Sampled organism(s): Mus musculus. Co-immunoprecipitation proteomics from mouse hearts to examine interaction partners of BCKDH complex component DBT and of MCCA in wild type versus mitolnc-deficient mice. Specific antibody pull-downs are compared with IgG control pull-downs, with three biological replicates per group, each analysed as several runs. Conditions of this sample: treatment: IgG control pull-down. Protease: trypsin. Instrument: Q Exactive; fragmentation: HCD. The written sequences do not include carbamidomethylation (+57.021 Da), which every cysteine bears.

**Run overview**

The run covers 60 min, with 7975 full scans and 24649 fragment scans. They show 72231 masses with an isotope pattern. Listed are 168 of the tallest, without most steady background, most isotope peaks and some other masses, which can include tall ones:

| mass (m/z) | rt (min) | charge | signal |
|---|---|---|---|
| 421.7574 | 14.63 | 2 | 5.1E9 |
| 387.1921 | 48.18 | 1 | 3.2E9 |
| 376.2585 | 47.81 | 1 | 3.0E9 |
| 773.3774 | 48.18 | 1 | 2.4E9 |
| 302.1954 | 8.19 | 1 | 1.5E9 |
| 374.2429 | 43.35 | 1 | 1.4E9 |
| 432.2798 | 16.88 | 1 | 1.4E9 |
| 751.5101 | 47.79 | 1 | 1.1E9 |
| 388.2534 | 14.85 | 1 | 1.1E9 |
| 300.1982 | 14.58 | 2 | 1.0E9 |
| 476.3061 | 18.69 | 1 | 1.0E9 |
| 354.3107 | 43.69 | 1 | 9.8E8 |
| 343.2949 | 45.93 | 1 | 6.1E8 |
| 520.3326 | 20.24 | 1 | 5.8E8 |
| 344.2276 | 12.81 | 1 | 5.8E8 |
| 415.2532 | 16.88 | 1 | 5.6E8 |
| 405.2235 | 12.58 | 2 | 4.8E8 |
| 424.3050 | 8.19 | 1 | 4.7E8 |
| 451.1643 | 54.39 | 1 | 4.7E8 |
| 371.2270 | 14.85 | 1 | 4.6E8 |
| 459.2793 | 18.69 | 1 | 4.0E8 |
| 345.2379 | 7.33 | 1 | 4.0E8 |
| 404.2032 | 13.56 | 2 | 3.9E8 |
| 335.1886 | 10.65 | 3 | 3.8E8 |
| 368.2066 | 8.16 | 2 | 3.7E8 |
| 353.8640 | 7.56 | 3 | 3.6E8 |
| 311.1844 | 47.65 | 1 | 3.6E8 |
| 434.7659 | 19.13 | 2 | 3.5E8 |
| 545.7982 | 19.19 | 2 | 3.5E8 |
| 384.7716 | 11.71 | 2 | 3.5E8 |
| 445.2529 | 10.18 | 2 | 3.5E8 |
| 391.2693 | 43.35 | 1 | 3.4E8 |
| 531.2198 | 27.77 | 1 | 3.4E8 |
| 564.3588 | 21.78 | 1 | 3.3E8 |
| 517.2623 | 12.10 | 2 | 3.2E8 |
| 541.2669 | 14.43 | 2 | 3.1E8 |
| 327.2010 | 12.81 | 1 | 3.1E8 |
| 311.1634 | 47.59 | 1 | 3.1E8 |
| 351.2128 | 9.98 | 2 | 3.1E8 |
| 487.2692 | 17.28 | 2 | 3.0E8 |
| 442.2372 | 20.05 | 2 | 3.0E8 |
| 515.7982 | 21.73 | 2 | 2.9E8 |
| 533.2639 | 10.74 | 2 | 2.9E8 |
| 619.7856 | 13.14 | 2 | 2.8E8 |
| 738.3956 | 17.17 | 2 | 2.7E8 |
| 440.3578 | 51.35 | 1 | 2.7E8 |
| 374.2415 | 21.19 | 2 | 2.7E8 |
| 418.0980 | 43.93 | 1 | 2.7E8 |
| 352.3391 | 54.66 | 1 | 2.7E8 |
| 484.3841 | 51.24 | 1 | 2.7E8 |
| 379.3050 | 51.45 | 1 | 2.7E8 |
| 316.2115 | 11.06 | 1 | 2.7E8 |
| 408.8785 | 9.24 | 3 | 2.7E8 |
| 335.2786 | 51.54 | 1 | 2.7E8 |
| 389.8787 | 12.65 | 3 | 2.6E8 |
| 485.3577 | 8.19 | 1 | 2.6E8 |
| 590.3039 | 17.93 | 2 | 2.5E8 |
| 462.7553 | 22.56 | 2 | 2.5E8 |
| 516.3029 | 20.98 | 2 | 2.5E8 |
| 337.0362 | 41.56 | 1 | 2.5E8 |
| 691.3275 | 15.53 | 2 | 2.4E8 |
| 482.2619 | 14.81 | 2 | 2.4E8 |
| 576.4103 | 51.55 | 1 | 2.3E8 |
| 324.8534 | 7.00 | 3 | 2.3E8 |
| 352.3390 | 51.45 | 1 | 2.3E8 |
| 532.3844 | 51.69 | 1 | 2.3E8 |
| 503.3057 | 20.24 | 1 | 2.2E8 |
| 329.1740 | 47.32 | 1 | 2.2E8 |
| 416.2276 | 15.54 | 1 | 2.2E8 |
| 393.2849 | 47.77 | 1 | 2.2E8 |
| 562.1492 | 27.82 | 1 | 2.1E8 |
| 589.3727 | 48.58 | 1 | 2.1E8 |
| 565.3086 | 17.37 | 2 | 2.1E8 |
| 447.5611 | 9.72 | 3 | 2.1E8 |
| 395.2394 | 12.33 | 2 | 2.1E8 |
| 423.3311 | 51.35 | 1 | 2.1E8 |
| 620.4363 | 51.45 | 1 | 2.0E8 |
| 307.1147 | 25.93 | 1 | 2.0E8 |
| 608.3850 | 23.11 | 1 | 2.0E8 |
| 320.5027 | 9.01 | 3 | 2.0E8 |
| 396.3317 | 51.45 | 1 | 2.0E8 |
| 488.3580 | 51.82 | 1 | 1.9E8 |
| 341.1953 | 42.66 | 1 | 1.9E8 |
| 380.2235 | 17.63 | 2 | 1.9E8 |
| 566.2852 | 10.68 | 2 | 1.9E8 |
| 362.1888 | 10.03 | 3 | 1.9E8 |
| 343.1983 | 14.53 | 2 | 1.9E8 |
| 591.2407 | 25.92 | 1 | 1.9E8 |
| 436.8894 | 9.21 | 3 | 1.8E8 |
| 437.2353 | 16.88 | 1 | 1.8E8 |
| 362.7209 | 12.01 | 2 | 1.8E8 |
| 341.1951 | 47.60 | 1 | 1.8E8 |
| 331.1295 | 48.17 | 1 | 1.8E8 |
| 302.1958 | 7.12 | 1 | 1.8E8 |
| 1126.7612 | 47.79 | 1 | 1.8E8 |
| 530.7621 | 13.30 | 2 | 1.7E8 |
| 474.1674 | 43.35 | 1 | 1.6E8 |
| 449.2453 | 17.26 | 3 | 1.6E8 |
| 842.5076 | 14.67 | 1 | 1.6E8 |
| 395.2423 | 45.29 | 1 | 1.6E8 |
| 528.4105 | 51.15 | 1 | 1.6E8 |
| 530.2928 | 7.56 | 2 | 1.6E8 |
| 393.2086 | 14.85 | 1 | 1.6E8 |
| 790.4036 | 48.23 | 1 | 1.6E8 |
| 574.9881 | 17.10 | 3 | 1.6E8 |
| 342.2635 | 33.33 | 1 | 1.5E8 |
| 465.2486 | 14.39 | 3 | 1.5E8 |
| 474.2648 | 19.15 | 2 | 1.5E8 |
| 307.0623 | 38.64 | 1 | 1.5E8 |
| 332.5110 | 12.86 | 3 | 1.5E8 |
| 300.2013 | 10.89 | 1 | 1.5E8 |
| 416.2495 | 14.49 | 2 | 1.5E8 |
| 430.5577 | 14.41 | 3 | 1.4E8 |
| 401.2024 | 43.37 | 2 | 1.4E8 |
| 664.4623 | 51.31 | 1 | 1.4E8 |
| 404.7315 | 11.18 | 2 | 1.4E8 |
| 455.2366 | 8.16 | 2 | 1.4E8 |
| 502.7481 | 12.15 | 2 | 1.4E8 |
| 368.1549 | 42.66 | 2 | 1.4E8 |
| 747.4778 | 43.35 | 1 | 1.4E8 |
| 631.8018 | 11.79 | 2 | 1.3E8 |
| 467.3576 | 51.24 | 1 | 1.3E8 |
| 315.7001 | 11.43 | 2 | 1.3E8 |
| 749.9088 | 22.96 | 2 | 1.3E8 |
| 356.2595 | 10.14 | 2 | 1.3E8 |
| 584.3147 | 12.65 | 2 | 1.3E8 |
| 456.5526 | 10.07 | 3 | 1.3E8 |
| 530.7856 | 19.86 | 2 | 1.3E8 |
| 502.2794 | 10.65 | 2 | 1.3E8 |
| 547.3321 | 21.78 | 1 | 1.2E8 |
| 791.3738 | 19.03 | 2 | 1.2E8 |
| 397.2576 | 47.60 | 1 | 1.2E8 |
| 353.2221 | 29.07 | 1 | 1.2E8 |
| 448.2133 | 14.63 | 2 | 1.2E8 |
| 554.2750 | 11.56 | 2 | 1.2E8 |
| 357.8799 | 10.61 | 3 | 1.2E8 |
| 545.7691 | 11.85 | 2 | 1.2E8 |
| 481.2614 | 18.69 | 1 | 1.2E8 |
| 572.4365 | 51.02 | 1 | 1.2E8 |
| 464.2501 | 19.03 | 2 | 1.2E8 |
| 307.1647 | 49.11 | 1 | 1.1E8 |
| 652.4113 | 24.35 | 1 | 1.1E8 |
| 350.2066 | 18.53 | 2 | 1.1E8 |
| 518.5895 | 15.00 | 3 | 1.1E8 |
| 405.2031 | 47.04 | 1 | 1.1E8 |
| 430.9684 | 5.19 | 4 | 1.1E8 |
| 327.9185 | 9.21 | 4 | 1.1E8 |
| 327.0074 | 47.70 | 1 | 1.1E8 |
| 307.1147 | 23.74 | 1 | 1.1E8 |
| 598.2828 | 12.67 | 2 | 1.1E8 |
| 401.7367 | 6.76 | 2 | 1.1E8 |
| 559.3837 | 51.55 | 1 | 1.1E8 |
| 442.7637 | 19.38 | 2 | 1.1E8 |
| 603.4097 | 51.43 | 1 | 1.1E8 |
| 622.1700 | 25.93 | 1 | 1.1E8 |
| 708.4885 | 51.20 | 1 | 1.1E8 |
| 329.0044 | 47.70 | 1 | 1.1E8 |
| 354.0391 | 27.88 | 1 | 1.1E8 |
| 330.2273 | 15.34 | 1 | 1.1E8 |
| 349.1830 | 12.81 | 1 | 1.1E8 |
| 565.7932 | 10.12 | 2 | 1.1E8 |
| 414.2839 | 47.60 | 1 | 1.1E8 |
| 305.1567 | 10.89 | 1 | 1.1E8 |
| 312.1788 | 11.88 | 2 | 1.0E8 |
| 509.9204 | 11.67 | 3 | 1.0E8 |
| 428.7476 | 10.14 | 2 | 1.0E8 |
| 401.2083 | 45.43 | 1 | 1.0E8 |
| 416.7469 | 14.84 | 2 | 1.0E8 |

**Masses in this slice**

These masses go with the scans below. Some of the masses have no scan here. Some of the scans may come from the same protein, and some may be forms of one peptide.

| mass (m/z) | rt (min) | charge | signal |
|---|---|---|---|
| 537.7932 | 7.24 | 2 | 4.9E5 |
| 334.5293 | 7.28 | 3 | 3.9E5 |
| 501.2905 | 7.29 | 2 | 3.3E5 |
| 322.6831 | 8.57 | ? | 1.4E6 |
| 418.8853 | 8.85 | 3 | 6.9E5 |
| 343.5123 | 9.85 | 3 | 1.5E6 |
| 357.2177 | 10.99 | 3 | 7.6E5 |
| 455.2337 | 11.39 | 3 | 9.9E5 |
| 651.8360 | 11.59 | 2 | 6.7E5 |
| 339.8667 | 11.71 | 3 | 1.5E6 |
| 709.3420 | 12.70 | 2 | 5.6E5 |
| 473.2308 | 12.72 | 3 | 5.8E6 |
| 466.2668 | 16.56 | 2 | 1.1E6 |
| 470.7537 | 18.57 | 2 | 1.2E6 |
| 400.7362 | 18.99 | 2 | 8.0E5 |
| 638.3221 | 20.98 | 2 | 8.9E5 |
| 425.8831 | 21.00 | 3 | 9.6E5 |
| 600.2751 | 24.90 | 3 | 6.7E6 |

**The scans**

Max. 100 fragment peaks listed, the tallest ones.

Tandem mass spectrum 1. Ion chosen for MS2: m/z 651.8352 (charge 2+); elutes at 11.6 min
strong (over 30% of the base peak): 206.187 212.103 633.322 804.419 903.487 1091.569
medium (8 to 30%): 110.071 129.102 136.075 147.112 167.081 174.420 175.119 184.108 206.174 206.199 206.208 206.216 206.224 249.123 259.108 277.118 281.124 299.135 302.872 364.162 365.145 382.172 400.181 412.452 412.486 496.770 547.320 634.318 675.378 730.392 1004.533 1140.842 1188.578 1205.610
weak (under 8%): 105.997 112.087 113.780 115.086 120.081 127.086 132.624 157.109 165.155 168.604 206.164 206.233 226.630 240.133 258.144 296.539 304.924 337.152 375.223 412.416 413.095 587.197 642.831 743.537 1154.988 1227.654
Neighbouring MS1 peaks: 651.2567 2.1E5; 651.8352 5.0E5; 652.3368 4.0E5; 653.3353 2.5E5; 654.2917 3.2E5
Suggested sequence: PNSTVEQSALTR
Conf.: almost certain, 99%
From: Laminin subunit beta-1 (Lamb1, P02469)
Annotated peaks:
1091.57 y10
804.42 y7
212.10 b2
903.49 y8
1205.61 y11
675.38 y6
547.32 y5
175.12 y1
299.14 b3
1004.53 y9
382.17 b4-H2O
400.18 b4
184.11 a2
1188.58 y11-NH3
281.12 b3-H2O
157.11 y1-H2O
112.09 Imm-R-NH3
642.83 p-H2O(2+)

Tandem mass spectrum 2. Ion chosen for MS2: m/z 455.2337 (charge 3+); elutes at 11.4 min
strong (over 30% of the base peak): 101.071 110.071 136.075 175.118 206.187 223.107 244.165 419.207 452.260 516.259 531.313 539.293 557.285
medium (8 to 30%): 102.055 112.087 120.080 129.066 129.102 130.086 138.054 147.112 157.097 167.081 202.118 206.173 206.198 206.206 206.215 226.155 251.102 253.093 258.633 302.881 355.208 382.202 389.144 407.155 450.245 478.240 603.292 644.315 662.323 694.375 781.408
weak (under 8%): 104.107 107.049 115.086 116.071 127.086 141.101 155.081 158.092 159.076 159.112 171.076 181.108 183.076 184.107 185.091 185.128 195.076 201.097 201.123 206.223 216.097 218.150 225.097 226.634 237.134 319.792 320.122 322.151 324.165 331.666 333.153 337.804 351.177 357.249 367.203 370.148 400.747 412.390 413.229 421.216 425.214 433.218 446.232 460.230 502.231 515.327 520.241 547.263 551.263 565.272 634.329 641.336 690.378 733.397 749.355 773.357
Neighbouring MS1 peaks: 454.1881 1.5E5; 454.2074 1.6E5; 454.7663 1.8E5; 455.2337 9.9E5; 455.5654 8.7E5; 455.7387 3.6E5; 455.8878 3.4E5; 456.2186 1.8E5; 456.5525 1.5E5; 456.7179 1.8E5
Suggested sequence: GPSHVPSVSPPM(ox)R
Conf.: highly likely, 90%
From: Basement membrane-specific heparan sulfate proteoglycan core protein (Hspg2, E9PZ16)
Annotated peaks:
452.26 y4-CH4SO
557.29 b6-H2O
516.26 y4
539.29 y5-CH4SO
110.07 Imm-H
419.21 y3
175.12 y1
478.24 b5
258.63 y4(2+)
355.21 y3-CH4SO
603.29 y5
450.25 a5
662.32 b7
644.32 b7-H2O
112.09 Imm-R-NH3
226.63 y4-CH4SO(2+)
127.09 a2
155.08 b2
158.09 y1-NH3
324.17 int. SHV
460.23 b5-H2O
421.22 int. PSHV
331.67 b7(2+)
634.33 a7
322.15 y2

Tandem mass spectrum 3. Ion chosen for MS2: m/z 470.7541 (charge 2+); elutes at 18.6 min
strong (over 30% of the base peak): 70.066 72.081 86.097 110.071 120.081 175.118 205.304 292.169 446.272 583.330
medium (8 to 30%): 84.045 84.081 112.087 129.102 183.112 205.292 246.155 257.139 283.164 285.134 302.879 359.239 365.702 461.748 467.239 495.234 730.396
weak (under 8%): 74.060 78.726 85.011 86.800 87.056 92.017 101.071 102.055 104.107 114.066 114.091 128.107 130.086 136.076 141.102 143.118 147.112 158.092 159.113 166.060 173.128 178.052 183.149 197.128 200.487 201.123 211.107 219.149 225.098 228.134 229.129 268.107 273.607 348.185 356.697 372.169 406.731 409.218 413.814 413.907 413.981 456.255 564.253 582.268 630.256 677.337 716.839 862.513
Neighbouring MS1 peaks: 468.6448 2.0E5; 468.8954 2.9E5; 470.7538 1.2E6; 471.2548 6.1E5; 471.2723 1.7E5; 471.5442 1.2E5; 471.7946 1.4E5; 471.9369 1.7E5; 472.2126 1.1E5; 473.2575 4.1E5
Suggested sequence: (pyro)-QVFHSLAR
Conf.: almost certain, 99%
From: Cullin-associated NEDD8-dissociated protein 2 (Cand2, Q6ZQ73)
Annotated peaks:
110.07 Imm-H
446.27 y4
120.08 Imm-F
292.17 y5(2+)
86.10 Imm-L/I
175.12 y1
72.08 Imm-V
583.33 y5
283.16 y5-H2O(2+)
183.11 a2
365.70 y6(2+)
359.24 y3
467.24 a4
246.16 y2
495.23 b4
285.13 int. FH
84.05 a1
257.14 int. FH-CO
730.40 y6
461.75 p-H2O(2+)
112.09 Imm-R-NH3
582.27 b5
229.13 y2-NH3
201.12 int. SL
211.11 b2
173.13 int. SL-CO
225.10 int. HS
158.09 y1-NH3
101.07 Imm-Q
677.34 b6-H2O
356.70 y6-H2O(2+)
564.25 b5-H2O
409.22 int. HSLA
372.17 int. FHS

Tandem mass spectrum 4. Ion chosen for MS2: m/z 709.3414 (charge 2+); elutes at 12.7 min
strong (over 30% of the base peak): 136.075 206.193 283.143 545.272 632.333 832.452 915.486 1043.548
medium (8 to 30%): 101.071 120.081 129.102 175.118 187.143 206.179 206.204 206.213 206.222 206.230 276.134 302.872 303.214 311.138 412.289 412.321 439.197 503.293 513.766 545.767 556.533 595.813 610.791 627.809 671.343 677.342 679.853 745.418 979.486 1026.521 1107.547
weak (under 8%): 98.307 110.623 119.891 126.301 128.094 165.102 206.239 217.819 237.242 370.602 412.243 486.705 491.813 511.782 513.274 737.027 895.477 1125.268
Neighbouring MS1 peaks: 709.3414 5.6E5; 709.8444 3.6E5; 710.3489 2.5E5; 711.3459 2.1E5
Suggested sequence: YFQM(ox)SLEAEKR
Conf.: almost certain, 99%
From: Laminin subunit beta-1 (Lamb1, P02469)
Annotated peaks:
283.14 a2
832.45 y7
136.08 Imm-Y
915.49 y8-CH4SO
545.27 y9-H2O(2+)
632.33 y5
1043.55 y9-CH4SO
120.08 Imm-F
101.07 Imm-Q
303.21 y2
175.12 y1
979.49 y8
503.29 y4
311.14 b2
745.42 y6
545.77 y9-NH3(2+)
439.20 b3
1107.55 y9
276.13 int. FQ
595.81 y10-CH4SO(2+)
627.81 y10(2+)
677.34 p-CH4SO(2+)

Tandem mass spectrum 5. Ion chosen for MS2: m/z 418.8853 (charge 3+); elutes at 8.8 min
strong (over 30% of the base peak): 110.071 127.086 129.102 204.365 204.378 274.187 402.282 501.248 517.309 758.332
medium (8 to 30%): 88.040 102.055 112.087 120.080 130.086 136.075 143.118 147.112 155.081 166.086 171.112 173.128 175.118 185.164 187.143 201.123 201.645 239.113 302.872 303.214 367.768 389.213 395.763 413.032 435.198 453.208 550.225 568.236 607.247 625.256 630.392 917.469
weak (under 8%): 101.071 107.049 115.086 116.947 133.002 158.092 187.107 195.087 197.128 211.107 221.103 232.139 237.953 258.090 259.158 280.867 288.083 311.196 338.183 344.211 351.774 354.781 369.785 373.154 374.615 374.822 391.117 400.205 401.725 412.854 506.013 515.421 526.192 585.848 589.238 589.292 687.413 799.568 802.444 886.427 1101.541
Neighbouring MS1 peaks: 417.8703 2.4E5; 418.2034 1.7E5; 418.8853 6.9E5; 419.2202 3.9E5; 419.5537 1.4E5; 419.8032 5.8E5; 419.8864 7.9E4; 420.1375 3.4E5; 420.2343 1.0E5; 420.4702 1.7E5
Suggested sequence: HTVDDGLDVRK
Conf.: almost certain, 99%
From: Cullin-associated NEDD8-dissociated protein 2 (Cand2, Q6ZQ73)
Annotated peaks:
129.10 y1-H2O
110.07 Imm-H
517.31 y4
402.28 y3
625.26 b6
607.25 b6-H2O
239.11 b2
147.11 y1
88.04 Imm-D
453.21 b4
568.24 b5
201.65 y3(2+)
130.09 y1-NH3
550.23 b5-H2O
303.21 y2
112.09 Imm-R-NH3
630.39 y5
435.20 b4-H2O
917.47 y8
259.16 y4(2+)
401.73 y7(2+)
338.18 b3
344.21 y6(2+)
802.44 y7
221.10 b2-H2O
687.41 y6
288.08 int. DDG

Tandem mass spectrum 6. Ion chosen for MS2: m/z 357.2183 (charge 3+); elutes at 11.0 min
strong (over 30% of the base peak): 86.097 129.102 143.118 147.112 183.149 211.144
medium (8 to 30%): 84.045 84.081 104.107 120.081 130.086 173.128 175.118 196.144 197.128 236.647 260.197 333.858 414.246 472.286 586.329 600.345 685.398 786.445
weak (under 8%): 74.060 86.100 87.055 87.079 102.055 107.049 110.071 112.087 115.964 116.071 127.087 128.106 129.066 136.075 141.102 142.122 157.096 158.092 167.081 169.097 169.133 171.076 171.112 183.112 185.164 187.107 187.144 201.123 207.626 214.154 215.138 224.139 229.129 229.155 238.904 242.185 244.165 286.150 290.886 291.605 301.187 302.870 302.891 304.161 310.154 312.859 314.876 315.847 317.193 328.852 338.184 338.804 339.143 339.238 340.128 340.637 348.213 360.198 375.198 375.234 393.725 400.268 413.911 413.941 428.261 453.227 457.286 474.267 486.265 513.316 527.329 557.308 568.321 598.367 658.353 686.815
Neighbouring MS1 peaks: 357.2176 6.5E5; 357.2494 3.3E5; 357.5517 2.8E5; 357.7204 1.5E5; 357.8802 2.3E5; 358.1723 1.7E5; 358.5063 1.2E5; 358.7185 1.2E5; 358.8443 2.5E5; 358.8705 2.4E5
Suggested sequence: AVITVQ(deam)RPGK
Conf.: almost certain, 99%
From: Laminin subunit beta-1 (Lamb1, P02469)
Annotated peaks:
86.10 Imm-L/I
147.11 y1
143.12 a2
129.10 y1-H2O
84.08 Imm-K-NH3
786.45 y7
130.09 y1-NH3
586.33 y5
685.40 y6
171.11 b2
112.09 Imm-R-NH3
74.06 y1(2+)
301.19 y3
457.29 y4
187.11 y2-NH3
393.73 y7(2+)
486.27 int. TVQ(deam)R

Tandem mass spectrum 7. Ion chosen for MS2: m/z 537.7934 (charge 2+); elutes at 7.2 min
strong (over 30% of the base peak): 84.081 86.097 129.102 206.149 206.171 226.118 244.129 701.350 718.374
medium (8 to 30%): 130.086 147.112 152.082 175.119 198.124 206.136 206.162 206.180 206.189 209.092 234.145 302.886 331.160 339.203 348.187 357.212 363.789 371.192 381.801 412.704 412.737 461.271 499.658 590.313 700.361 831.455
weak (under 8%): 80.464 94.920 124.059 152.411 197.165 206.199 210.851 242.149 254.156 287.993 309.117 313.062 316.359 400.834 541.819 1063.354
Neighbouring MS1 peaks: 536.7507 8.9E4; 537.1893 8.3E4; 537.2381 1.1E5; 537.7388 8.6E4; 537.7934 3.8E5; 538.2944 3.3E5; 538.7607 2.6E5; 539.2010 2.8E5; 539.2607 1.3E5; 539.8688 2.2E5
Suggested sequence: DKIQEINSK
Conf.: almost certain, 99%
From: Laminin subunit alpha-4 (Lama4, P97927)
Annotated peaks:
129.10 y1-H2O
84.08 Imm-K-NH3
226.12 b2-H2O
86.10 Imm-L/I
718.37 y6
244.13 b2
701.35 y6-NH3
147.11 y1
831.46 y7
339.20 b3-H2O
234.15 y2
348.19 y3
590.31 y5
371.19 int. IQE
357.21 b3
461.27 y4
331.16 y3-NH3
700.36 y6-H2O
130.09 y1-NH3

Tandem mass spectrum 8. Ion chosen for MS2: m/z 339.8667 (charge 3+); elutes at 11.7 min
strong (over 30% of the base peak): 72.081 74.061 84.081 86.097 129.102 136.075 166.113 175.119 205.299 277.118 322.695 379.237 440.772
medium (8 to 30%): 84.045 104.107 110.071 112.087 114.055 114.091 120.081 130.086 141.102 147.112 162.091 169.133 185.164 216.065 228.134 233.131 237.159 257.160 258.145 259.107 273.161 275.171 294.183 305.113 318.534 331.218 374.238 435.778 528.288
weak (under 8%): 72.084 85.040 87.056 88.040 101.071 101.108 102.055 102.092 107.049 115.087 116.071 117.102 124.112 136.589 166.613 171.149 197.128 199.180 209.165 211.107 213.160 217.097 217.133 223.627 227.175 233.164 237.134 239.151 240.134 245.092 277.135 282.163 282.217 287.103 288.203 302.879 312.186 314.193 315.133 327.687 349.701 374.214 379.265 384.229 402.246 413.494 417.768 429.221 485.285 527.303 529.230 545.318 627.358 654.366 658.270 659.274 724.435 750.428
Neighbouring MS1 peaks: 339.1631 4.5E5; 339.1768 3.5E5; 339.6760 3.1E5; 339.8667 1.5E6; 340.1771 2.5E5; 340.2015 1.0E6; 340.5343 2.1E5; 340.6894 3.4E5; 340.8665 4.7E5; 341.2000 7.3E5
Suggested sequence: M(ox)ILVVDRR
Conf.: almost certain, 99%
From: Laminin subunit alpha-4 (Lama4, P97927)
Annotated peaks:
166.11 y2(2+)
86.10 Imm-L/I
72.08 Imm-V
175.12 y1
379.24 y6(2+)
322.70 y5(2+)
233.13 a2
273.16 y4(2+)
318.53 p-CH4SO(3+)
528.29 y4-NH3
331.22 y2
112.09 Imm-R-NH3
435.78 y7(2+)
627.36 y5-NH3
429.22 y3-NH3
314.19 y2-NH3
197.13 b2-CH4SO
527.30 y4-H2O
223.63 y3(2+)
88.04 Imm-D
166.61 y2(2+)+i
374.21 b3
545.32 y4

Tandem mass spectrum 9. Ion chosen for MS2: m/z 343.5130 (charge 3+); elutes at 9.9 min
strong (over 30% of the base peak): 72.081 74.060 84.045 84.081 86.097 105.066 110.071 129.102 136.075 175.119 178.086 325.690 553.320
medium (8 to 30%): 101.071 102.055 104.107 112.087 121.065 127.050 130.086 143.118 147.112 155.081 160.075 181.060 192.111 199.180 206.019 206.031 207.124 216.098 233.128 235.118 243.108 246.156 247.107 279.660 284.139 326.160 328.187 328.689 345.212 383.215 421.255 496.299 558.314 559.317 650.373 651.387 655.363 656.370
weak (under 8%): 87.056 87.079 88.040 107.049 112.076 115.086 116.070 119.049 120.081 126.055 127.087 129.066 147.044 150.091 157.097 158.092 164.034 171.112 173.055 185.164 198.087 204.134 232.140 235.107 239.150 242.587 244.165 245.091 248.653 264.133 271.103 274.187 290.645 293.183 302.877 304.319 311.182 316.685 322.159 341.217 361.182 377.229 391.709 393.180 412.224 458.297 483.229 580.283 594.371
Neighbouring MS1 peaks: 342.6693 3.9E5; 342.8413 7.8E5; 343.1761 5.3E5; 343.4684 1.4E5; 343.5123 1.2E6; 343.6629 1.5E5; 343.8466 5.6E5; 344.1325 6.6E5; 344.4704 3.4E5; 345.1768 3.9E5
Suggested sequence: SQYPGLHAR
Conf.: almost certain, 99%
From: Alpha-mannosidase 2C1 (Man2c1, Q91W89)
Annotated peaks:
86.10 Imm-L/I
325.69 y6(2+)
136.08 Imm-Y
553.32 y5
84.05 Imm-Q-NH3
175.12 y1
110.07 Imm-H
383.22 y3
650.37 y6
216.10 b2
246.16 y2
496.30 y4
192.11 y3(2+)
112.09 Imm-R-NH3
101.07 Imm-Q
248.65 y4(2+)
198.09 b2-H2O
158.09 y1-NH3

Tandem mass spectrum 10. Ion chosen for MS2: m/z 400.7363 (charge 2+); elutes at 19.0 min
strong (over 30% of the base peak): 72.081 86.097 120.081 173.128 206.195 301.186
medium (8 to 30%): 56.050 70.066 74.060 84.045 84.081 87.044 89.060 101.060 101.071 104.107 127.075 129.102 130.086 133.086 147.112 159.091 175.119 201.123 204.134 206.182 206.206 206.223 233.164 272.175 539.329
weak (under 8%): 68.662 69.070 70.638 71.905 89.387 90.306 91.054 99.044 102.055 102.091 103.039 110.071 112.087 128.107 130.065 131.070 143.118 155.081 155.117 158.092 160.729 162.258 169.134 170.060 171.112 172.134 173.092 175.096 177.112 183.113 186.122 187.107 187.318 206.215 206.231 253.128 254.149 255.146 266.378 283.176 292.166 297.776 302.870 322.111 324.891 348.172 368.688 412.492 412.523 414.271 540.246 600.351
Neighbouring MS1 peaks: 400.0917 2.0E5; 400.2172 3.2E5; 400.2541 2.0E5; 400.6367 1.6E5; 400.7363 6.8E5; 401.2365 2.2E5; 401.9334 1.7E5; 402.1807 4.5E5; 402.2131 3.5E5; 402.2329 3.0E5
Suggested sequence: TVWLPGK
Conf.: almost certain, 99%
From: Protein transport protein Sec16A (Sec16a, E9QAT4)
Annotated peaks:
173.13 a2
301.19 y3
86.10 Imm-L/I
72.08 Imm-V
84.08 Imm-K-NH3
129.10 y1-H2O
70.07 Imm-P
147.11 y1
204.13 y2
201.12 b2
74.06 a1
159.09 Imm-W
130.09 y1-NH3
155.08 int. PG
600.35 y5
292.17 y5-NH3(2+)
414.27 y4
283.18 y3-H2O
183.11 b2-H2O
187.11 y2-NH3
186.12 y2-H2O

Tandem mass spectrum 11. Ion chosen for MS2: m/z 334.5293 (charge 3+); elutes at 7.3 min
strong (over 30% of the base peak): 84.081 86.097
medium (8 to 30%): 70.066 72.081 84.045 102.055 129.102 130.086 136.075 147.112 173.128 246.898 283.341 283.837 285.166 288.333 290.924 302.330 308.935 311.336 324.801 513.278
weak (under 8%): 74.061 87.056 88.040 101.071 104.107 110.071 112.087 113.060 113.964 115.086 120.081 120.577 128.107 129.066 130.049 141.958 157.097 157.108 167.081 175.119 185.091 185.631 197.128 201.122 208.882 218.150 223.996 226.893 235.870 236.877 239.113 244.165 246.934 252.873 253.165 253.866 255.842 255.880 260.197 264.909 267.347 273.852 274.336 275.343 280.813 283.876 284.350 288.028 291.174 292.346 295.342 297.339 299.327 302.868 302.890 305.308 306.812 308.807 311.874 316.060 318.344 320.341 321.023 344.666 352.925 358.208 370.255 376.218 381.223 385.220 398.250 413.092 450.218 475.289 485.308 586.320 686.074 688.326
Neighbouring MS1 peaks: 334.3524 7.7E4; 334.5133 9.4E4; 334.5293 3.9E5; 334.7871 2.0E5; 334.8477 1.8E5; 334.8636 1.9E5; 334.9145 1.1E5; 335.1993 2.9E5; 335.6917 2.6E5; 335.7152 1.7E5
Suggested sequence: RQIENTLK
Conf.: highly likely, 90%
From: Laminin subunit alpha-2 (Lama2, Q60675)
Annotated peaks:
86.10 Imm-L/I
84.08 Imm-K-NH3
129.10 y1-H2O
84.05 Imm-E-H2O
147.11 y1
285.17 b2
102.06 Imm-E
130.09 y1-NH3
370.26 a3
74.06 y1(2+)
398.25 b3
101.07 Imm-Q
381.22 b3-NH3
112.09 Imm-R-NH3
87.06 Imm-N
260.20 y2
475.29 y4
586.32 y5-H2O

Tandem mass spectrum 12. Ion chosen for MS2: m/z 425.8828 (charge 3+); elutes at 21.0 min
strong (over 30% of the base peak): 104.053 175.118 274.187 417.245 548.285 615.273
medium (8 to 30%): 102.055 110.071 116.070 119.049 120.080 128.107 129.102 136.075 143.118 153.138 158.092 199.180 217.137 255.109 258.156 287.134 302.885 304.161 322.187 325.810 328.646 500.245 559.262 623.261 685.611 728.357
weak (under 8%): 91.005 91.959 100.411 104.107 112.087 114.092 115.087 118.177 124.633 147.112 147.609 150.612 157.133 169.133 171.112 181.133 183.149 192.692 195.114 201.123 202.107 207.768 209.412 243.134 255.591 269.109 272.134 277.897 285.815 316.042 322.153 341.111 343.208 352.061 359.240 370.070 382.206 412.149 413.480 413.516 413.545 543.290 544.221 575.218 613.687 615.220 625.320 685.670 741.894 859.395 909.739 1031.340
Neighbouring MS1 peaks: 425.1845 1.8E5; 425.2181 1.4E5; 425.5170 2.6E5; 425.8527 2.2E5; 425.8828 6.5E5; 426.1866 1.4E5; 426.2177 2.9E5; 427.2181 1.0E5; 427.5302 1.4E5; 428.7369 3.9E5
Suggested sequence: DRVEDLMLER
Conf.: almost certain, 99%
From: Laminin subunit beta-1 (Lamb1, P02469)
Annotated peaks:
615.27 b5
417.25 y3
175.12 y1
548.29 y4
104.05 Imm-M
728.36 b6
304.16 y2
500.25 b4
255.11 b2-NH3
322.19 y5-H2O(2+)
158.09 y1-NH3
102.06 Imm-E
287.13 y2-NH3
243.13 int. LE
859.40 b7
272.13 b2
343.21 a3
112.09 Imm-R-NH3

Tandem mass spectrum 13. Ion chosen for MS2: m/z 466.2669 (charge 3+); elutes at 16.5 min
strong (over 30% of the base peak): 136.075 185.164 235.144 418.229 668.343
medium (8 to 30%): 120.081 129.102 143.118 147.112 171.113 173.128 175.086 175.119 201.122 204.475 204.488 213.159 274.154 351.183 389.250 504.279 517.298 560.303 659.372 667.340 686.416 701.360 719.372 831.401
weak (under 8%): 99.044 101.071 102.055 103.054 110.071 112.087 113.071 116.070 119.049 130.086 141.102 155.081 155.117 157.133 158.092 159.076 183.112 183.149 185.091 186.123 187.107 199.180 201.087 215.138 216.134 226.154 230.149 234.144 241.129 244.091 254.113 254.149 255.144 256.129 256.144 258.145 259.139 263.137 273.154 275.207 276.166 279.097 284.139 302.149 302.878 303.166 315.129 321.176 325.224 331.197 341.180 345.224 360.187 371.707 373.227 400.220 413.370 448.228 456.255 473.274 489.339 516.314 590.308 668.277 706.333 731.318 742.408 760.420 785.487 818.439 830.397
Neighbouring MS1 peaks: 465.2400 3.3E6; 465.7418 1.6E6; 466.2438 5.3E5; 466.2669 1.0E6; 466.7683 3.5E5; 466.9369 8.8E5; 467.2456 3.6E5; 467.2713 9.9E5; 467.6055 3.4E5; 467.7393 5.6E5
Suggested sequence: ENLAAPAVLPVSSK at M+1
Conf.: less likely, 30%
Lower-ranked matches: ENLAAPAVLVPSSK at M+1 (less likely, 10%); another sequence or form (about even, 60%)
From: Nascent polypeptide-associated complex subunit alpha, muscle-specific form (Naca, P70670), if the peptide is right
Annotated peaks under the best match:
668.34 b7+i
129.10 y1-H2O
667.34 b7
147.11 y1
517.30 y5
130.09 y1-NH3
234.14 y2
102.06 a1
321.18 y3
303.17 y3-H2O
244.09 b2
216.13 y2-H2O

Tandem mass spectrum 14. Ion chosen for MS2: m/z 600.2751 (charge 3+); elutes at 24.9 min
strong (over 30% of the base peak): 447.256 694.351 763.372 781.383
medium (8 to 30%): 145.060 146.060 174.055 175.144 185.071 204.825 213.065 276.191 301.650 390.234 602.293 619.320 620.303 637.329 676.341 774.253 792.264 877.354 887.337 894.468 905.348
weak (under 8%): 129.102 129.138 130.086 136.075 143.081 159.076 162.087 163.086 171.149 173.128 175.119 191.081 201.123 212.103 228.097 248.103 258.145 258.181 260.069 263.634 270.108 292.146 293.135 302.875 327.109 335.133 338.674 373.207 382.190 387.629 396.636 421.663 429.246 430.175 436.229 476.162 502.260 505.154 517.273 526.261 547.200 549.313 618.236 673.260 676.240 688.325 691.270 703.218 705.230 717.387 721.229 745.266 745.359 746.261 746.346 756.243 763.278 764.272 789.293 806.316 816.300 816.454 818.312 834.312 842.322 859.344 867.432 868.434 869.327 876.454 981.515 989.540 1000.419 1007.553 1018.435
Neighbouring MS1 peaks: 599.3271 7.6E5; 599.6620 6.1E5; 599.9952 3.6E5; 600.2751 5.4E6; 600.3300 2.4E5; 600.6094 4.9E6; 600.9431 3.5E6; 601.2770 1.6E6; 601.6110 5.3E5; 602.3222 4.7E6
Suggested sequence: no confident match

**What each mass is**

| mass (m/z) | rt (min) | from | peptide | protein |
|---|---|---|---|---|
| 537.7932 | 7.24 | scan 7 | DKIQEINSK | Lama4 |
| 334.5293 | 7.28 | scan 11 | RQIENTLK | Lama2 |
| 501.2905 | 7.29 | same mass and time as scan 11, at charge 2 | RQIENTLK | Lama2 |
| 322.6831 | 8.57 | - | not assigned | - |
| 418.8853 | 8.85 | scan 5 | HTVDDGLDVRK | Cand2 |
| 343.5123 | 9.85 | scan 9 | SQYPGLHAR | Man2c1 |
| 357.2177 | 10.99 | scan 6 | AVITVQ(deam)RPGK | Lamb1 |
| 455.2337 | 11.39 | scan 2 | GPSHVPSVSPPM(ox)R | Hspg2 |
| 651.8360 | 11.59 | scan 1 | PNSTVEQSALTR | Lamb1 |
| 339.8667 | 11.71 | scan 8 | M(ox)ILVVDRR | Lama4 |
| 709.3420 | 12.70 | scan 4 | YFQM(ox)SLEAEKR | Lamb1 |
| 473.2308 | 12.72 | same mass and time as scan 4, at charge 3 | YFQM(ox)SLEAEKR | Lamb1 |
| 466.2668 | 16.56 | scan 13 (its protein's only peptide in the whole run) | ENLAAPAVLPVSSK at M+1 (only a guess) | Naca, if the peptide is right (rests on one peptide) |
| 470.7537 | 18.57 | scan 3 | (pyro)-QVFHSLAR | Cand2 |
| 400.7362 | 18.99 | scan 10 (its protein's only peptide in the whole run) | TVWLPGK | Sec16a (rests on one peptide) |
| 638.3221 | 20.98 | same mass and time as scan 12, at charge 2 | DRVEDLMLER | Lamb1 |
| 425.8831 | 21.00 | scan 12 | DRVEDLMLER | Lamb1 |
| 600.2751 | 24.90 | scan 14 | not assigned | - |

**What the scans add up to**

- Scans 1, 4, 6 and 12: 4 peptides of Laminin subunit beta-1 (Lamb1, P02469). These scans cover residues 627-636, 1324-1334 and 1342-1363 of its 1786 residues.
- Scans 3 and 5: 2 peptides of Cullin-associated NEDD8-dissociated protein 2 (Cand2, Q6ZQ73). These scans cover residues 798-805 and 1077-1087 of its 1235 residues.
- Scans 7 and 8: 2 peptides of Laminin subunit alpha-4 (Lama4, P97927). These scans cover residues 386-394 and 1144-1151 of its 1816 residues.